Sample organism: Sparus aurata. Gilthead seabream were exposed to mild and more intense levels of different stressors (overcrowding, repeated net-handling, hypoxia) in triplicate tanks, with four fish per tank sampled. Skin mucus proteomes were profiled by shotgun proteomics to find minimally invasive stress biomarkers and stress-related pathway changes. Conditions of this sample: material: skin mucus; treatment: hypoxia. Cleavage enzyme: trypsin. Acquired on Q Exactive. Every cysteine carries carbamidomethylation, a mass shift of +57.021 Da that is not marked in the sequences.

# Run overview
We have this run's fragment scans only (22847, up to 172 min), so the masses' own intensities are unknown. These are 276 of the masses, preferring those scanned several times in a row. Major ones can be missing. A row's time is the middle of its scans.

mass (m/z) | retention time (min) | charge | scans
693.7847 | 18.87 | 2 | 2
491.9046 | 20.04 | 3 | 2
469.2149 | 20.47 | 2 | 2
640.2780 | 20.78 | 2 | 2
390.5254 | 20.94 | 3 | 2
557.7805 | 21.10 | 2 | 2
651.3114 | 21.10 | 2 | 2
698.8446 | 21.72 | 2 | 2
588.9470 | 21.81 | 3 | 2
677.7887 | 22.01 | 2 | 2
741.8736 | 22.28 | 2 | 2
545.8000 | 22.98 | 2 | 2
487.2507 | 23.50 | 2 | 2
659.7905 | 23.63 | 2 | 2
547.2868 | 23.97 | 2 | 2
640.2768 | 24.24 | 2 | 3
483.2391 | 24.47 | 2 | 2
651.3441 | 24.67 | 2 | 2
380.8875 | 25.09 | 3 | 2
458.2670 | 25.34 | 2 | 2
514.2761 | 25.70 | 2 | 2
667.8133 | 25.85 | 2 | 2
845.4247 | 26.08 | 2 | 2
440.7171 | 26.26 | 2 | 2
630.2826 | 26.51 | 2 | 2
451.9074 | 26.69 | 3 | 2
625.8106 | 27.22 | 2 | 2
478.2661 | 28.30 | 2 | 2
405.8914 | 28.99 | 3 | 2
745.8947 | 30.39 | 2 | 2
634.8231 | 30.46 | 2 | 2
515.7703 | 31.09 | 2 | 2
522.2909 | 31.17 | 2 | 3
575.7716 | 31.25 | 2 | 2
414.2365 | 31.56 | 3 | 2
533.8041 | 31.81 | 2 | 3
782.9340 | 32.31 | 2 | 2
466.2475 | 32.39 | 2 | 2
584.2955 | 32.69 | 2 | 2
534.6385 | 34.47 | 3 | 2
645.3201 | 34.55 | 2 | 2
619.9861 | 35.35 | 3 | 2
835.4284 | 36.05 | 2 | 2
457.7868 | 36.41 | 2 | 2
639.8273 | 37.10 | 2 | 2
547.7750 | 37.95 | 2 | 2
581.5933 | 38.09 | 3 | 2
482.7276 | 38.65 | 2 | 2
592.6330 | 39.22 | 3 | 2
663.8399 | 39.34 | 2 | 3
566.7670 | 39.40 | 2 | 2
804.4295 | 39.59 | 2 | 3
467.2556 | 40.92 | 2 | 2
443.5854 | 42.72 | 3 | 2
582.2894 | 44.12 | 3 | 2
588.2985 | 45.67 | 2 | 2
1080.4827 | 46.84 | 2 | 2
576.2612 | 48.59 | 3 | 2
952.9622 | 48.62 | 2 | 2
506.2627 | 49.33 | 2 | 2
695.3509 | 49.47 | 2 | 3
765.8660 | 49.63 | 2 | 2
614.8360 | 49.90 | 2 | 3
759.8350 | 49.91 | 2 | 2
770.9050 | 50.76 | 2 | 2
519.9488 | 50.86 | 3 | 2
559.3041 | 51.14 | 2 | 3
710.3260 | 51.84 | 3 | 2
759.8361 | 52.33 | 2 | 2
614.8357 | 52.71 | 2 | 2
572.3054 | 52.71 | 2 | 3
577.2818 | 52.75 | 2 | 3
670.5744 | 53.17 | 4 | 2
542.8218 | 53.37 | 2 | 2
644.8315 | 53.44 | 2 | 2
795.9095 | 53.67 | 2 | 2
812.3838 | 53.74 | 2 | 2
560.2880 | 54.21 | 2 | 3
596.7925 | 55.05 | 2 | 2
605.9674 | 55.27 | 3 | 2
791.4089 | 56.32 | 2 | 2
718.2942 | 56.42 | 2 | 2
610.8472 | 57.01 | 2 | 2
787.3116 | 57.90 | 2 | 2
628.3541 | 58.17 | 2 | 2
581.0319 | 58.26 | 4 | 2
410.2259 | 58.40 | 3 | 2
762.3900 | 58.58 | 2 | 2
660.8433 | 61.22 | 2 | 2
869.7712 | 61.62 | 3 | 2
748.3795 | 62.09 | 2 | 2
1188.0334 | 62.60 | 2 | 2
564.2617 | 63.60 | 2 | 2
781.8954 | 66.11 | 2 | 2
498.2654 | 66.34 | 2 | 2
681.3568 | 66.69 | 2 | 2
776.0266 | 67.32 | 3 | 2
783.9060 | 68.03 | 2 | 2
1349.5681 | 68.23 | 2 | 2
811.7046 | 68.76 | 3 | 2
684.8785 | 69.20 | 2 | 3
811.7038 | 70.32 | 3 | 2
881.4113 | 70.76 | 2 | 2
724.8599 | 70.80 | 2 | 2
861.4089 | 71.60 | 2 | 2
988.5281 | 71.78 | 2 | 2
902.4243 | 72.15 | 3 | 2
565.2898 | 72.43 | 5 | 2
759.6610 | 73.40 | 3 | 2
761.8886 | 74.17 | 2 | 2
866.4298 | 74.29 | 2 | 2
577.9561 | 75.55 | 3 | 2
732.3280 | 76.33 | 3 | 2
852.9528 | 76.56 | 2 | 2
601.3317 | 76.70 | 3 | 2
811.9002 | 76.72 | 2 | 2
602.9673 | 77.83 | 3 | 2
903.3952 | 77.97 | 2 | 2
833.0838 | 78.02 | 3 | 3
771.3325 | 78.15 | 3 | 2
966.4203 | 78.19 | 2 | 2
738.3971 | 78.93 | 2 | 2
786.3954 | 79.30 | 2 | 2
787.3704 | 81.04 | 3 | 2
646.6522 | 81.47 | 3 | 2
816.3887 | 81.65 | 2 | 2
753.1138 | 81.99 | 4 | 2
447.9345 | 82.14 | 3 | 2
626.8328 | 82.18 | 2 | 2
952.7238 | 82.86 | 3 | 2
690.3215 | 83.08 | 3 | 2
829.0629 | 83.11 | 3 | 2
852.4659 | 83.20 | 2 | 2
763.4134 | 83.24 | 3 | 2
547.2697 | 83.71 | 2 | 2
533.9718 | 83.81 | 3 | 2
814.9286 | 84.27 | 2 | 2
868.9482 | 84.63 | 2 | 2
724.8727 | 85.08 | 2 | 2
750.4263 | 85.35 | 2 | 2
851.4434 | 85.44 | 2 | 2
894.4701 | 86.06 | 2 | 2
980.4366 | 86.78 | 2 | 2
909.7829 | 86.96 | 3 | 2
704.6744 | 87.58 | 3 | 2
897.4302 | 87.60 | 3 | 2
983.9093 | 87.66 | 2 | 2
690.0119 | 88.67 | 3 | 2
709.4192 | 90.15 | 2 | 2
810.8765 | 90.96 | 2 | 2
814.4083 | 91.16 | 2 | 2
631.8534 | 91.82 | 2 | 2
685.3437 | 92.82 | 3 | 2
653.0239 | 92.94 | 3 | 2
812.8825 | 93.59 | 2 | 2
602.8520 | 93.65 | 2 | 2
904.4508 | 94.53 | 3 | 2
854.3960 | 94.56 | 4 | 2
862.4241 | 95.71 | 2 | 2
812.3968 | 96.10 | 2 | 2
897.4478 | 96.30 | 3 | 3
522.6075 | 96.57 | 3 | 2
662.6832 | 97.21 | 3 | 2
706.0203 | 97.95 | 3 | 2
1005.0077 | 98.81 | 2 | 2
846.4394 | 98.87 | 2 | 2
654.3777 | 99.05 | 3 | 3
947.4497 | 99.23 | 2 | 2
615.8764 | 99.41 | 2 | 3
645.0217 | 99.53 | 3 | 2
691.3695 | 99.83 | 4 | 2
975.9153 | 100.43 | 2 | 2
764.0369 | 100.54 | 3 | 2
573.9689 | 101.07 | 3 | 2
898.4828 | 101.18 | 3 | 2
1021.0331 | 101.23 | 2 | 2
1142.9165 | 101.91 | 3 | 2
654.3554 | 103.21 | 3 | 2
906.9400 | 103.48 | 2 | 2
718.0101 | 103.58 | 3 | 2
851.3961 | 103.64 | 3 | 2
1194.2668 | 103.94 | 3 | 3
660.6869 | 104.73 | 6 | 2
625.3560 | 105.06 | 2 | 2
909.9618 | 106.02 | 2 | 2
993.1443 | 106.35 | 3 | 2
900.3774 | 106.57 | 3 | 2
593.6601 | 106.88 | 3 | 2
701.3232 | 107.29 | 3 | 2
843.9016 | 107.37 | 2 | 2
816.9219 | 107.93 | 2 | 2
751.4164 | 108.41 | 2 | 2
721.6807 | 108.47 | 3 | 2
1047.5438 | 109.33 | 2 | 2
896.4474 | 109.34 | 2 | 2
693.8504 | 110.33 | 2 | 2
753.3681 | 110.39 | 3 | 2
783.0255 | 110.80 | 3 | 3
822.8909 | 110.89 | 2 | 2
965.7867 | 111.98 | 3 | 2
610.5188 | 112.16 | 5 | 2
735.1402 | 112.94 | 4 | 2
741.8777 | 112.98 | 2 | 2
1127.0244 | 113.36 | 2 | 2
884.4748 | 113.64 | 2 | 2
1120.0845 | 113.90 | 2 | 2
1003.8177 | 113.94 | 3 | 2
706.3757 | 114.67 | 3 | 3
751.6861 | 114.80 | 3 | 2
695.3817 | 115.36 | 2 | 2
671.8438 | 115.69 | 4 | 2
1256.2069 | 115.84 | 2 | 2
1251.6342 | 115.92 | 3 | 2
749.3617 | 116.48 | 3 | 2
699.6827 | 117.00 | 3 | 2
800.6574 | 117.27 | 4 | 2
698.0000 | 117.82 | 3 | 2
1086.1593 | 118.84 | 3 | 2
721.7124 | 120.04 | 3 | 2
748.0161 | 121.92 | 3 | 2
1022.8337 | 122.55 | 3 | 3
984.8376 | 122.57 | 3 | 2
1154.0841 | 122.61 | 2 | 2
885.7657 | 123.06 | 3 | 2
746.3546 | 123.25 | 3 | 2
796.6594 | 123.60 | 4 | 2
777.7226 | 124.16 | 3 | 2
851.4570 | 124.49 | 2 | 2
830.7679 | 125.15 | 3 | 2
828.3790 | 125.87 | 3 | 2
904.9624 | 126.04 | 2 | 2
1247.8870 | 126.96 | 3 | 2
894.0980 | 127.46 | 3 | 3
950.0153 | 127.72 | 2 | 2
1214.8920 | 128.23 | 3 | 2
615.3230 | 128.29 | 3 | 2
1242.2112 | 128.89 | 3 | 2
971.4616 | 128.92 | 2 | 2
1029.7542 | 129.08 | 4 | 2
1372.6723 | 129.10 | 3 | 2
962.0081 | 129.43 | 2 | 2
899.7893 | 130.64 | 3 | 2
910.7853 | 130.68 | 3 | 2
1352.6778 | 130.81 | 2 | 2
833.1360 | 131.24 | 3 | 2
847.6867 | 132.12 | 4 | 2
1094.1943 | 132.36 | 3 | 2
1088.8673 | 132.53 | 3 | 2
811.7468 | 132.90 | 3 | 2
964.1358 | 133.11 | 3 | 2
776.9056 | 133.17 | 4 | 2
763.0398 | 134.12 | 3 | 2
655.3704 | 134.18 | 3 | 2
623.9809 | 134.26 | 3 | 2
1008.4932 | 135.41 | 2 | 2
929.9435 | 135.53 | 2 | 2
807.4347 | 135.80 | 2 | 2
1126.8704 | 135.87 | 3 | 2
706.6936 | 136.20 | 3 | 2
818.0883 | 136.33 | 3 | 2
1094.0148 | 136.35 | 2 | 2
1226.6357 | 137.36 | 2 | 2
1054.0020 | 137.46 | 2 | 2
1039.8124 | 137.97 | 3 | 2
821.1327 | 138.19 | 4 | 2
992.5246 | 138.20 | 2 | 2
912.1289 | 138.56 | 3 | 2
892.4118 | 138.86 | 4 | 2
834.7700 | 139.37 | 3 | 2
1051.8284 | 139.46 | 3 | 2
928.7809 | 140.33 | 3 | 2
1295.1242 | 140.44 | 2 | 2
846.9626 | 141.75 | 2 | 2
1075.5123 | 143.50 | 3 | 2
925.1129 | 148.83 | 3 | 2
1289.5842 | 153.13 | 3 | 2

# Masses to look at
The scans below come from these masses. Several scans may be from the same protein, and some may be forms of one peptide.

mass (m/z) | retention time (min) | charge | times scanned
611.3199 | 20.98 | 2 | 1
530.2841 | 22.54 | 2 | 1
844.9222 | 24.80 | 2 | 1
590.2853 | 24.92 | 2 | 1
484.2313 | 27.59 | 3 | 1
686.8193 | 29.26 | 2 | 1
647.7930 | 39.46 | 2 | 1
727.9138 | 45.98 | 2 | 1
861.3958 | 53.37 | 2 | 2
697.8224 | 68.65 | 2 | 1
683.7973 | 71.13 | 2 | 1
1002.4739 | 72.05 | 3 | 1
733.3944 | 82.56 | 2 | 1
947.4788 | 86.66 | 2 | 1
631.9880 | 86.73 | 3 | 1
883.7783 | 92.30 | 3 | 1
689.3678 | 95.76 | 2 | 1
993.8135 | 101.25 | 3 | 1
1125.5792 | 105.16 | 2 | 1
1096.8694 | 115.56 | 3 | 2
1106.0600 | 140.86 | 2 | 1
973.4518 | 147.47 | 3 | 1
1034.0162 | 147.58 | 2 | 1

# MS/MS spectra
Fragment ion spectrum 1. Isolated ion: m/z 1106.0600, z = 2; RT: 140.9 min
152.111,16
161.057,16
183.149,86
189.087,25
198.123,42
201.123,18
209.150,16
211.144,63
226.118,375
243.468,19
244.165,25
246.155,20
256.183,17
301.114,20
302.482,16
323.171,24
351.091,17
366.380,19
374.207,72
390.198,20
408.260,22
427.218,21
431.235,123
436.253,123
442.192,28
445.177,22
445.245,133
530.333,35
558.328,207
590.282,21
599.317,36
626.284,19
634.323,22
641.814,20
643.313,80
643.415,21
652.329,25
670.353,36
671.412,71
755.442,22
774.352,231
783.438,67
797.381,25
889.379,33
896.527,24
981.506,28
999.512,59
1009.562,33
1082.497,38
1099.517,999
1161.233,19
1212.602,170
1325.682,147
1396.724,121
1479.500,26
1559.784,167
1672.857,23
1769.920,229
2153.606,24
Top hit: SEPQPIYALIPLDMPDANAR
Conf.: near certain
Fragment annotation: 183.149 is internal-PI-CO, 189.087 is a2, 198.123 is internal-PQ-CO, 211.144 is internal-PI, 226.118 is internal-PQ, 246.155 is y2, 301.114 is internal-DAN, 323.171 is internal-PQP, 374.207 is internal-PIY, 431.235 is y4, 436.253 is internal-PQPI, 442.192 is b4, 445.245 is internal-PIYA, 558.328 is internal-PIYAL, 599.317 is internal-PQPIY, 626.284 is y6-NH3, 634.323 is b6-H2O, 643.313 is y6, 652.329 is b6, 670.353 is internal-PQPIYA, 671.412 is internal-PIYALI, 774.352 is y7, 797.381 is b7-H2O, 889.379 is y8, 981.506 is b9-H2O, 999.512 is b9, 1082.497 is y10-NH3, 1099.517 is y10, 1212.602 is y11, 1325.682 is y12, 1396.724 is y13, 1559.784 is y14, 1672.857 is y15, 1769.920 is y16

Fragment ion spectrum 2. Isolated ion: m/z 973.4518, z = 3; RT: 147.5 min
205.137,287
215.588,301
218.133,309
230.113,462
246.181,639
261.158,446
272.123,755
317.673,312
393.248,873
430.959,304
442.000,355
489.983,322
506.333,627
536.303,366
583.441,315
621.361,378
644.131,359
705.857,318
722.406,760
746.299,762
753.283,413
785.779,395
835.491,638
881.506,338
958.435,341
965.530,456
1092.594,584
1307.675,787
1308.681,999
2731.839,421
Top hit: AAEMEDVITQMDNYSQQELTDLFVK
Conf.: very likely
Fragment annotation: 230.113 is internal-TQ, 246.181 is y2, 261.158 is internal-LF, 272.123 is b3, 393.248 is y3, 506.333 is y4, 621.361 is y5, 722.406 is y6, 746.299 is b7, 835.491 is y7, 1092.594 is y9, 1307.675 is y11, 1308.681 is y11+i

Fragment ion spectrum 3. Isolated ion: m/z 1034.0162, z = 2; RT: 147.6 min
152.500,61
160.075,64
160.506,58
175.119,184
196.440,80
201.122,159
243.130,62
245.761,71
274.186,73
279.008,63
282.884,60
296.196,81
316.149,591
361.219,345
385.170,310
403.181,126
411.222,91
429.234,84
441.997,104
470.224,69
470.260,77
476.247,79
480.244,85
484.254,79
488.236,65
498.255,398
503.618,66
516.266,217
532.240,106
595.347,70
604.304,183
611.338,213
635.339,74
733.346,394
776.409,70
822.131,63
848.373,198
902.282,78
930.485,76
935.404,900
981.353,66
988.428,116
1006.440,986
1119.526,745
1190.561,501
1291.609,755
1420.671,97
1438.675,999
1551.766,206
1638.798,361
Top hit: SDIISLFTALASDEQDSVR
Conf.: near certain
Fragment annotation: 175.119 is y1, 201.122 is internal-IS, 274.186 is y2, 316.149 is b3, 361.219 is y3, 411.222 is b4-H2O, 429.234 is b4, 476.247 is y4, 498.255 is b5-H2O, 516.266 is b5, 604.304 is y5, 611.338 is b6-H2O, 733.346 is y6, 848.373 is y7, 930.485 is b9-H2O, 935.404 is y8, 988.428 is y9-H2O, 1006.440 is y9, 1119.526 is y10, 1190.561 is y11, 1291.609 is y12, 1420.671 is y13-H2O, 1438.675 is y13, 1551.766 is y14, 1638.798 is y15

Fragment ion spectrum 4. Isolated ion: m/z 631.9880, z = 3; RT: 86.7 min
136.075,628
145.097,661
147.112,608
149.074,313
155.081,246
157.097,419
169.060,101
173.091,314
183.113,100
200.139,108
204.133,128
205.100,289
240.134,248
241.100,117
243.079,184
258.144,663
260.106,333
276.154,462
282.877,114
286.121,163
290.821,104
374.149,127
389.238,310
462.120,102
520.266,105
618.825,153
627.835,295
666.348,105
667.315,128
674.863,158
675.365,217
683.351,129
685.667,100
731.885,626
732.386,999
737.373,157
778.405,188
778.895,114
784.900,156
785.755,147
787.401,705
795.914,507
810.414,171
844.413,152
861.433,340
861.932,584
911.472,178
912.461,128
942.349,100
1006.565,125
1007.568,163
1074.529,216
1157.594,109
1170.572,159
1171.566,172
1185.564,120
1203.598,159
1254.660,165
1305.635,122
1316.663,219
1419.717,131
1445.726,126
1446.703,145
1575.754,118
Top hit: ATMQNLNDRLANYLEK
Conf.: near certain
Fragment annotation: 136.075 is immonium Y, 145.097 is a2, 147.112 is y1, 155.081 is b2-H2O, 173.091 is b2, 258.144 is y2-H2O, 260.106 is internal-MQ, 276.154 is y2, 286.121 is b3-H2O, 374.149 is internal-MQN, 389.238 is y3, 666.348 is y5, 674.863 is y11^2, 675.365 is y11^2+i, 731.885 is y12^2, 732.386 is y12^2+i, 787.401 is y13-NH3^2, 795.914 is y13^2, 861.433 is y14^2, 861.932 is y14^2+i, 1006.565 is y8, 1445.726 is y12-NH3

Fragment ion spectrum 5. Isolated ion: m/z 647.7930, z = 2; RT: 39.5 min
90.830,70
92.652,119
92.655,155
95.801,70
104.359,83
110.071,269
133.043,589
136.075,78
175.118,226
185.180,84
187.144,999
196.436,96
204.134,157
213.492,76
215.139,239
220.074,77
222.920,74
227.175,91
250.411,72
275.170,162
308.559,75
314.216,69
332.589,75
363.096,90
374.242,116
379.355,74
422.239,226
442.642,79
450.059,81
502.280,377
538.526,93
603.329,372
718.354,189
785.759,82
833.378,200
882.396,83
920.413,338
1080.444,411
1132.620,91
Top hit: TLCSDDTPMVR
Conf.: near certain
Fragment annotation: 133.043 is immonium C(cam), 175.118 is y1, 187.144 is a2, 215.139 is b2, 363.096 is internal-CSD, 502.280 is y4, 603.329 is y5, 718.354 is y6, 833.378 is y7, 920.413 is y8, 1080.444 is y9

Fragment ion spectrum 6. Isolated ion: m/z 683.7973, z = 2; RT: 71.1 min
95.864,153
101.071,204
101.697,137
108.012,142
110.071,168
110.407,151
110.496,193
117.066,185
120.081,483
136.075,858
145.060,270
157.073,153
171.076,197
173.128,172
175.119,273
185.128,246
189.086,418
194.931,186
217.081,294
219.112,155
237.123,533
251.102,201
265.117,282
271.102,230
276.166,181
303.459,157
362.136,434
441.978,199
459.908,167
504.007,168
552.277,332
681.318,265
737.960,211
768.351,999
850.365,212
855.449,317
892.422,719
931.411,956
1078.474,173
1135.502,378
Top hit: SGSGFYSEFETR
Conf.: near certain
Fragment annotation: 117.066 is a2, 120.081 is immonium F, 136.075 is immonium Y, 145.060 is b2, 175.119 is y1, 189.086 is internal-SE-CO, 217.081 is internal-SE, 251.102 is internal-YS, 271.102 is b4-H2O, 276.166 is y2, 552.277 is y4, 681.318 is y5, 768.351 is y6, 931.411 is y7, 1078.474 is y8, 1135.502 is y9

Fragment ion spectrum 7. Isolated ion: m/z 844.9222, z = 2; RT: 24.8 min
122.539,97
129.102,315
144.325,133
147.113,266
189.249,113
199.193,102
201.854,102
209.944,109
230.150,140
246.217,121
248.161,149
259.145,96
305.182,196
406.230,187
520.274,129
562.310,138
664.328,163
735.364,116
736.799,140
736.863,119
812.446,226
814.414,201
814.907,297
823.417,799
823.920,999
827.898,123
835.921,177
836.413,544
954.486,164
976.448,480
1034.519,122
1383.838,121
Top hit: RGYARSVYAGSGGTGTK isolated at M+1
Conf.: very likely
Fragment annotation: 129.102 is y1-H2O, 147.113 is y1, 230.150 is y2-H2O, 248.161 is y2, 305.182 is y3, 406.230 is y4, 520.274 is y6, 664.328 is y8, 735.364 is y9, 835.921 is precursor-NH3^2

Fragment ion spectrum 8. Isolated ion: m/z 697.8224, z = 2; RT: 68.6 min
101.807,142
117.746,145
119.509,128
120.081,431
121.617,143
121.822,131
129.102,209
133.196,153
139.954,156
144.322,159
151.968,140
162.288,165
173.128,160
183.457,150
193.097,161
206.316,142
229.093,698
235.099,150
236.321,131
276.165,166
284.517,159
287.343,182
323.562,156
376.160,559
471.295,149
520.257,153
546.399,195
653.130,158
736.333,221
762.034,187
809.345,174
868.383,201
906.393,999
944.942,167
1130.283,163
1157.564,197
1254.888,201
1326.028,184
Top hit: NNFLPSADMETR
Conf.: very likely
Fragment annotation: 120.081 is immonium F, 229.093 is b2, 276.165 is y2, 376.160 is b3, 809.345 is y7, 906.393 is y8

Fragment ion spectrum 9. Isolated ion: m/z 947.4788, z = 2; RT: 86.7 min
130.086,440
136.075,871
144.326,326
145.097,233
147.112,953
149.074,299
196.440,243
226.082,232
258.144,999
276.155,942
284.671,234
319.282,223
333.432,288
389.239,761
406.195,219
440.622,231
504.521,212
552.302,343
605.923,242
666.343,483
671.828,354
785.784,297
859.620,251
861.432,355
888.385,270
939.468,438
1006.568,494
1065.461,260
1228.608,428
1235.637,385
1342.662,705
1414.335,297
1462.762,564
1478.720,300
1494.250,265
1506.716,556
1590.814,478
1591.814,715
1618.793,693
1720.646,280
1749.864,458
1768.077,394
Same neutral mass as scan 4, in a different charge state and at about the same time. Recurring here: scan 4's y1, y2, y3, y5, y8 and y14^2.
Top hit: ATMQNLNDRLANYLEK
Conf.: near certain
Fragment annotation: 130.086 is y1-NH3, 136.075 is immonium Y, 145.097 is a2, 147.112 is y1, 258.144 is y2-H2O, 276.155 is y2, 389.239 is y3, 406.195 is internal-YLE, 552.302 is y4, 666.343 is y5, 671.828 is b12^2, 861.432 is y14^2, 888.385 is b8, 1006.568 is y8, 1228.608 is b11, 1235.637 is y10, 1342.662 is b12, 1462.762 is y12, 1590.814 is y13, 1591.814 is y13+i, 1618.793 is b14

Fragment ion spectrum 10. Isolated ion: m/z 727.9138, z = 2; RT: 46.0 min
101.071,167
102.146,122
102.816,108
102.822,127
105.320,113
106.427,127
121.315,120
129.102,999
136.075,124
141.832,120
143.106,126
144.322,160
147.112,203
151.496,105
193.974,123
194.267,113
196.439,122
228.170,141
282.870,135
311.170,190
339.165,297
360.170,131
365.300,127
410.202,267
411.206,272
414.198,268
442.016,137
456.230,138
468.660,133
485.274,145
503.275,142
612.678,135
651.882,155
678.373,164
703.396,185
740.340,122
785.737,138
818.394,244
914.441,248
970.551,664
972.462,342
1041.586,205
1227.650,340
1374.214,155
Top hit: VKGEAPGLSIGEVAK
Conf.: near certain
Fragment annotation: 129.102 is y1-H2O, 147.112 is y1, 228.170 is b2, 311.170 is b7-H2O^2, 485.274 is b5, 503.275 is y5, 678.373 is y14^2, 703.396 is y7, 970.551 is y10, 1041.586 is y11, 1227.650 is y13

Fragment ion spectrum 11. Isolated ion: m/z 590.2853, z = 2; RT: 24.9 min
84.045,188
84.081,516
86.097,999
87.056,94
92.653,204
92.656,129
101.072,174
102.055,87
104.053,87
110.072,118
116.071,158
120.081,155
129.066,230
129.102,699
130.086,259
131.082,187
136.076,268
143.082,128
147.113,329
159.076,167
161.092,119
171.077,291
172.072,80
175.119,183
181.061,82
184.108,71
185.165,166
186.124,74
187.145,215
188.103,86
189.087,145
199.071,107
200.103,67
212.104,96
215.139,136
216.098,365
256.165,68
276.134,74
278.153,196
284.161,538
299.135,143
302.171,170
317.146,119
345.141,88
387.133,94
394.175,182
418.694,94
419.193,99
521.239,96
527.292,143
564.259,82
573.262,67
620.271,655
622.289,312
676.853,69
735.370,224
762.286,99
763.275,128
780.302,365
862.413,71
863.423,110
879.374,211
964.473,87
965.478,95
Top hit: TNTQLTNEMK
Conf.: near certain
Fragment annotation: 84.045 is immonium E-H2O, 84.081 is immonium K-NH3, 86.097 is immonium L/I, 87.056 is immonium N, 101.072 is immonium Q, 102.055 is immonium E, 104.053 is immonium M, 129.102 is y1-H2O, 130.086 is y1-NH3, 147.113 is y1, 188.103 is a2, 199.071 is b2-NH3, 216.098 is b2, 278.153 is y2, 299.135 is b3-H2O, 317.146 is b3, 345.141 is internal-TNE, 521.239 is y4, 622.289 is y5, 735.370 is y6, 863.423 is y7, 964.473 is y8, 965.478 is y8+i
Probably co-isolated: STLVCPECSK/2 at m/z 590.77, with 189.087 is b2, 302.171 is b3, 394.175 is y3, 620.271 is y5, 780.302 is y6, 879.374 is y7

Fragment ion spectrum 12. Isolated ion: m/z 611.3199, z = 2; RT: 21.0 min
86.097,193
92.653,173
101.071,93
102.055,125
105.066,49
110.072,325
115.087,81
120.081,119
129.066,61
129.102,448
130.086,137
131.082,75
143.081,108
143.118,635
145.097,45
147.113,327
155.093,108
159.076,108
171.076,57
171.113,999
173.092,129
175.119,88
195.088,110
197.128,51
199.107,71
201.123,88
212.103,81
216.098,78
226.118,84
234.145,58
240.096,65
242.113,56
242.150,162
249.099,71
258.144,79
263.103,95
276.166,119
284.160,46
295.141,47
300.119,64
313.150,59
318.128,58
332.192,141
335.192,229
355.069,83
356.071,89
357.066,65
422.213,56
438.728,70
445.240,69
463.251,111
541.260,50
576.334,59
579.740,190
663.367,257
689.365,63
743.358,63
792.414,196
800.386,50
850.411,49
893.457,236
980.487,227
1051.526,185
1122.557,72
Top hit: VAASTESLQTSK
Conf.: near certain
Fragment annotation: 86.097 is immonium L/I, 101.071 is immonium Q, 102.055 is immonium E, 115.087 is internal-AA-CO, 129.102 is y1-H2O, 130.086 is y1-NH3, 131.082 is internal-AS-CO, 143.081 is internal-AA, 143.118 is a2, 147.113 is y1, 159.076 is internal-AS, 171.113 is b2, 201.123 is internal-SL, 234.145 is y2, 242.150 is b3, 300.119 is internal-STE-H2O, 318.128 is internal-STE, 335.192 is y3, 445.240 is y4-H2O, 463.251 is y4, 541.260 is b6-H2O, 576.334 is y5, 663.367 is y6, 792.414 is y7, 893.457 is y8, 980.487 is y9, 1051.526 is y10, 1122.557 is y11

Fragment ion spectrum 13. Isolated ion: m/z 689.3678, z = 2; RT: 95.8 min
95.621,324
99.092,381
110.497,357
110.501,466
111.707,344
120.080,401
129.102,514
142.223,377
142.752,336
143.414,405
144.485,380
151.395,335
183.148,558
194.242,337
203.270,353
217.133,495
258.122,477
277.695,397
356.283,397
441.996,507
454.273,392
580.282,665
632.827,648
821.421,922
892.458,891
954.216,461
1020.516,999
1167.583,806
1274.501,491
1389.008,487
Top hit: LPFGAAQIGNSFR
Conf.: near certain
Fragment annotation: 120.080 is immonium F, 183.148 is a2, 580.282 is y5, 632.827 is y12^2, 821.421 is y7, 892.458 is y8, 1020.516 is y10, 1167.583 is y11

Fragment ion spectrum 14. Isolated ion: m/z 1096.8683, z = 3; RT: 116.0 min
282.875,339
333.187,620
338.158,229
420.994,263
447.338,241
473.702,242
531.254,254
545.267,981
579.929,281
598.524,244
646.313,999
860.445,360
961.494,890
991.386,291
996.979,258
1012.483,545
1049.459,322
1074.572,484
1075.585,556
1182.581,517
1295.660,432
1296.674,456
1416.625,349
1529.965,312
Top hit: TRSNPENNVGLITMANNCEVLTTLTPDTGR
Conf.: very likely
Fragment annotation: 333.187 is y3, 545.267 is y5, 646.313 is y6, 860.445 is y8, 961.494 is y9, 1012.483 is b9, 1074.572 is y10, 1182.581 is b11, 1295.660 is b12, 1296.674 is b12+i

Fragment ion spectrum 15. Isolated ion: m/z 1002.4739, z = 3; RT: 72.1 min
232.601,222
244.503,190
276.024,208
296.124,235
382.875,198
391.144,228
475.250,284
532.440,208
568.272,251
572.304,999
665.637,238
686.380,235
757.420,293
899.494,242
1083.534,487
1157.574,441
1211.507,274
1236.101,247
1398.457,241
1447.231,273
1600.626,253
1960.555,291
Top hit: LEGDDVNPENQVIQQNEPSEPTPPGSSK
Conf.: toss-up
Fragment annotation: 475.250 is y5, 568.272 is internal-PENQV, 572.304 is y6, 1083.534 is y11, 1211.507 is b11

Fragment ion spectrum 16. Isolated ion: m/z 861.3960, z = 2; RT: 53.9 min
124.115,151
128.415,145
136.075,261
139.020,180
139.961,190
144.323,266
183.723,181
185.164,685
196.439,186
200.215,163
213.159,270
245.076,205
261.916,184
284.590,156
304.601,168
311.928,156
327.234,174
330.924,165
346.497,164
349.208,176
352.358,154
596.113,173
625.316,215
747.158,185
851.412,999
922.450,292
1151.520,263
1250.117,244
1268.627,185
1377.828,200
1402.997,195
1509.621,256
Top hit: VLDENDNAPEFETTK
Conf.: very likely
Fragment annotation: 185.164 is a2, 213.159 is b2, 245.076 is internal-DE, 349.208 is y3, 625.316 is y5, 851.412 is y7, 922.450 is y8, 1151.520 is y10, 1509.621 is y13

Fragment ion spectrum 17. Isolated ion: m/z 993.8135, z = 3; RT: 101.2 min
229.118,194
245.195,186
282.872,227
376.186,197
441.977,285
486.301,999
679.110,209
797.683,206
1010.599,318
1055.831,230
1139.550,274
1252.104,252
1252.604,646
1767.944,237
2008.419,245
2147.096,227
Top hit: LDFTPQQGDFYSCSVSHPALKDPLTR
Conf.: toss-up
Fragment annotation: 229.118 is b2, 376.186 is b3, 486.301 is y4, 1010.599 is y9, 1139.550 is y20^2, 1252.104 is y22^2, 1252.604 is y22^2+i

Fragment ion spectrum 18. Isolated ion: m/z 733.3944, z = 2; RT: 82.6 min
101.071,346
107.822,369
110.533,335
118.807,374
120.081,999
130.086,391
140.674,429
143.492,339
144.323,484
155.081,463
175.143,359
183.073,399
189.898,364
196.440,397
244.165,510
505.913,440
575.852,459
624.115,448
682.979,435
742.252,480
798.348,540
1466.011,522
Top hit: no peptide assigned

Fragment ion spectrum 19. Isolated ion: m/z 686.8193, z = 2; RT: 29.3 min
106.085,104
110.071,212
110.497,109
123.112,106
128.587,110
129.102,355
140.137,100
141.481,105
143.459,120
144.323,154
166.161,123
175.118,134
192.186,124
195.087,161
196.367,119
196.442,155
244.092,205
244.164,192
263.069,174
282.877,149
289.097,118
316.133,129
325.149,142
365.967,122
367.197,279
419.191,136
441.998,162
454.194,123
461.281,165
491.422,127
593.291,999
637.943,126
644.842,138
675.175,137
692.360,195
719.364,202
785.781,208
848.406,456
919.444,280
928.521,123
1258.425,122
Top hit: (-17.03)-QVNEAEEEASRK
Conf.: very likely
Fragment annotation: 129.102 is y1-H2O, 325.149 is b3, 454.194 is b4, 461.281 is y4, 719.364 is y6, 848.406 is y7, 919.444 is y8

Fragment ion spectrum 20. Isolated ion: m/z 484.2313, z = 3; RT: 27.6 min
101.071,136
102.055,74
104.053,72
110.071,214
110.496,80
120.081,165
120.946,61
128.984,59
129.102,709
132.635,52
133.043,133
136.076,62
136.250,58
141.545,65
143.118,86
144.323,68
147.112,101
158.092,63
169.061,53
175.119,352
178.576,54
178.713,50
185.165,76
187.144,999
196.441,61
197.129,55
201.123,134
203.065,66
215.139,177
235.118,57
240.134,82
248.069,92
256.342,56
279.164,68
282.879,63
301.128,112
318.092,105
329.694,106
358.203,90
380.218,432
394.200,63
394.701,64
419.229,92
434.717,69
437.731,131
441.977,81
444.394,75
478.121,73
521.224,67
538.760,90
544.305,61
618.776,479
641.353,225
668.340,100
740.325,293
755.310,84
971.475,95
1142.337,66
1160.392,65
Top hit: TLCSDDTPMVRR
Conf.: near certain
Fragment annotation: 104.053 is immonium M, 133.043 is immonium C(cam), 158.092 is y1-NH3, 175.119 is y1, 187.144 is a2, 197.129 is b2-H2O, 203.065 is internal-SD, 215.139 is b2, 248.069 is internal-CS, 318.092 is internal-SDD, 329.694 is y5^2, 380.218 is y6^2, 437.731 is y7^2, 478.121 is internal-CSDD, 538.760 is y9^2, 544.305 is y4-NH3, 618.776 is y10^2, 641.353 is y5-NH3, 971.475 is y8-H2O

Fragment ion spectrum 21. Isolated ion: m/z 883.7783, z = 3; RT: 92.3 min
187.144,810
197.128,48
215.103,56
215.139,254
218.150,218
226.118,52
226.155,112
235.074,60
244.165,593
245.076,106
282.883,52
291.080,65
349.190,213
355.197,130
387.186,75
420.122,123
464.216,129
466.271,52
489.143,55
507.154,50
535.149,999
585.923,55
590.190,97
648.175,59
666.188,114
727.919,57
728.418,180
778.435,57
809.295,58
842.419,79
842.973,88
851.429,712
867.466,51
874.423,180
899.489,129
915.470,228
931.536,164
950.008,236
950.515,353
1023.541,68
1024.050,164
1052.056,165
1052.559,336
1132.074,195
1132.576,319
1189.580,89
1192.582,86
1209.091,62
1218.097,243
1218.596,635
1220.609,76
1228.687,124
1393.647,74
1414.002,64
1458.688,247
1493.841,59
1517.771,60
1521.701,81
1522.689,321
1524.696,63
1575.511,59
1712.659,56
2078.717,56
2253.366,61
Top hit: TLGDCGFTNQTARPQAPATVGLAFR
Conf.: very likely
Fragment annotation: 187.144 is a2, 197.128 is b2-H2O, 215.139 is b2, 244.165 is a3, 387.186 is b4, 466.271 is y9^2, 727.919 is y14^2, 778.435 is y15^2, 899.489 is y17^2, 931.536 is y9, 950.008 is y18^2, 950.515 is y18^2+i, 1023.541 is y19^2, 1024.050 is y19^2+i, 1052.056 is y20^2, 1052.559 is y20^2+i, 1132.074 is y21^2, 1132.576 is y21^2+i, 1189.580 is y22^2, 1209.091 is y23-H2O^2, 1218.097 is y23^2, 1218.596 is y23^2+i

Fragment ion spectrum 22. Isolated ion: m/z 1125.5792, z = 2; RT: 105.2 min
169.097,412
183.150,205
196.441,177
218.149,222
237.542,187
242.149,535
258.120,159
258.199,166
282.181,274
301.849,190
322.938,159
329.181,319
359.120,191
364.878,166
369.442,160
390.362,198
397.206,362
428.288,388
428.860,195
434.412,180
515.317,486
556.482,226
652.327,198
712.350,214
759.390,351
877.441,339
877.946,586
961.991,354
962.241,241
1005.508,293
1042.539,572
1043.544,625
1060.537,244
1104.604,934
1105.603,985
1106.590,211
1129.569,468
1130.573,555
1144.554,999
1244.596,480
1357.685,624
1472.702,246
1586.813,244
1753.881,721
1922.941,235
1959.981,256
Top hit: IQSPAPALDLDSPSVEDSPLAK
Conf.: near certain
Fragment annotation: 218.149 is y2, 242.149 is b2, 282.181 is internal-PAL, 329.181 is b3, 397.206 is internal-PALD, 428.288 is y4, 515.317 is y5, 759.390 is y7, 877.441 is y17^2, 877.946 is y17^2+i, 1042.539 is y10, 1043.544 is y10+i, 1129.569 is y11, 1130.573 is y11+i, 1244.596 is y12, 1357.685 is y13, 1472.702 is y14, 1753.881 is y17

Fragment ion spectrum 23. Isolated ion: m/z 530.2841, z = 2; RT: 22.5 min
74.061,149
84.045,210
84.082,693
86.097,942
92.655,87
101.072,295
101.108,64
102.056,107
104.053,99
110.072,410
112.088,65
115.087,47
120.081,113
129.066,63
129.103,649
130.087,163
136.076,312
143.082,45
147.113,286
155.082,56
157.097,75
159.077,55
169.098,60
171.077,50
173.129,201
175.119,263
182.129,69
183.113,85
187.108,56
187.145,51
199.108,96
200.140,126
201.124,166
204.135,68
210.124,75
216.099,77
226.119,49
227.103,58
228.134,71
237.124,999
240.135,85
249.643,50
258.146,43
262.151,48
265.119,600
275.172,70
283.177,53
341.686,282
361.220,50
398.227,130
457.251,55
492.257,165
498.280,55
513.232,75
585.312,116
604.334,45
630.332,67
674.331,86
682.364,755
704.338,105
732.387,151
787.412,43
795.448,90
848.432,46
Top hit: TYLPSHVSR
Conf.: near certain
Fragment annotation: 74.061 is a1, 86.097 is immonium L/I, 110.072 is immonium H, 112.088 is immonium R-NH3, 136.076 is immonium Y, 169.098 is internal-VS-H2O, 175.119 is y1, 187.108 is internal-VS, 237.124 is a2, 249.643 is y4^2, 262.151 is y2, 265.119 is b2, 341.686 is y6^2, 361.220 is y3, 398.227 is y7^2, 498.280 is y4, 585.312 is y5, 682.364 is y6, 795.448 is y7

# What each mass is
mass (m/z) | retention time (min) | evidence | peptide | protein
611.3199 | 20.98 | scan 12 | VAASTESLQTSK | krt94 (or a close relative)
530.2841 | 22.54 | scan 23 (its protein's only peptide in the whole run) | TYLPSHVSR | Coatomer subunit beta' (A0A671W6E6) (rests on one peptide)
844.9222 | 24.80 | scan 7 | RGYARSVYAGSGGTGTK isolated at M+1 | krt94 (or a close relative)
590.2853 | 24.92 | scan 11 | TNTQLTNEMK | Myosin tail domain-containing protein (A0A671VLB5)
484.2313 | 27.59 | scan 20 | TLCSDDTPMVRR | PPP2R1B
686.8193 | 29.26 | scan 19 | (-17.03)-QVNEAEEEASRK | Myosin tail domain-containing protein (A0A671VLB5)
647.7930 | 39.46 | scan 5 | TLCSDDTPMVR | PPP2R1B
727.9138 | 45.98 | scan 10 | VKGEAPGLSIGEVAK | High mobility group-T protein-like (A0A671YGC2)
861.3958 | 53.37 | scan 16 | VLDENDNAPEFETTK | Desmoglein-2-like (A0A671UTH7)
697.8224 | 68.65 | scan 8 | NNFLPSADMETR | USP9X
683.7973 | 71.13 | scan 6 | SGSGFYSEFETR | Desmoglein-2-like (A0A671UTH7)
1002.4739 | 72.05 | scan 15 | LEGDDVNPENQVIQQNEPSEPTPPGSSK (uncertain) | USP9X, if the peptide is right
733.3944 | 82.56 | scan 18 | unknown | -
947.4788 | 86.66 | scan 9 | ATMQNLNDRLANYLEK | krt94 (or a close relative)
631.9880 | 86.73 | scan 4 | ATMQNLNDRLANYLEK | krt94 (or a close relative)
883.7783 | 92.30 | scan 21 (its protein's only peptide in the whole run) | TLGDCGFTNQTARPQAPATVGLAFR | ELOB (rests on one peptide)
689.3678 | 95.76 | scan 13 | LPFGAAQIGNSFR | GARS1
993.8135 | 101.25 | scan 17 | LDFTPQQGDFYSCSVSHPALKDPLTR (uncertain) | Spau-DAA, if the peptide is right
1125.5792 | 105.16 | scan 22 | IQSPAPALDLDSPSVEDSPLAK | lima1a
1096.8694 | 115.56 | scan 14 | TRSNPENNVGLITMANNCEVLTTLTPDTGR | PSMD4
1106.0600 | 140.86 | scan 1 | SEPQPIYALIPLDMPDANAR | Complement component C9 (A0A671XHX8)
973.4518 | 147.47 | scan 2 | AAEMEDVITQMDNYSQQELTDLFVK | a variant or close relative of GARS1
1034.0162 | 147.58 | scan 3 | SDIISLFTALASDEQDSVR | PPP2R1B

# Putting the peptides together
- Scans 2 and 13: 2 peptides of Glycine--tRNA ligase (GARS1, A0A671WF47) or of its close relatives.
- Scans 3, 5 and 20: 3 peptides of Protein phosphatase 2, regulatory subunit A, beta b (PPP2R1B, A0A671WJ40). These scans cover residues 172-183 and 203-221 of its 589 residues.
- Scans 4, 7, 9 and 12: 3 peptides of Keratin 15 (krt94, A0A671TYG0). These scans cover residues 36-52, 116-131 and 316-327 of its 457 residues.
- Scans 6 and 16: 2 peptides of Desmoglein-2-like (LOC115592030, A0A671UTH7). These scans cover residues 133-147 and 734-745 of its 1133 residues.
- Scans 11 and 19: 2 peptides of Myosin tail domain-containing protein (LOC115593208, A0A671VLB5). These scans cover residues 634-643 and 1012-1023 of its 1095 residues.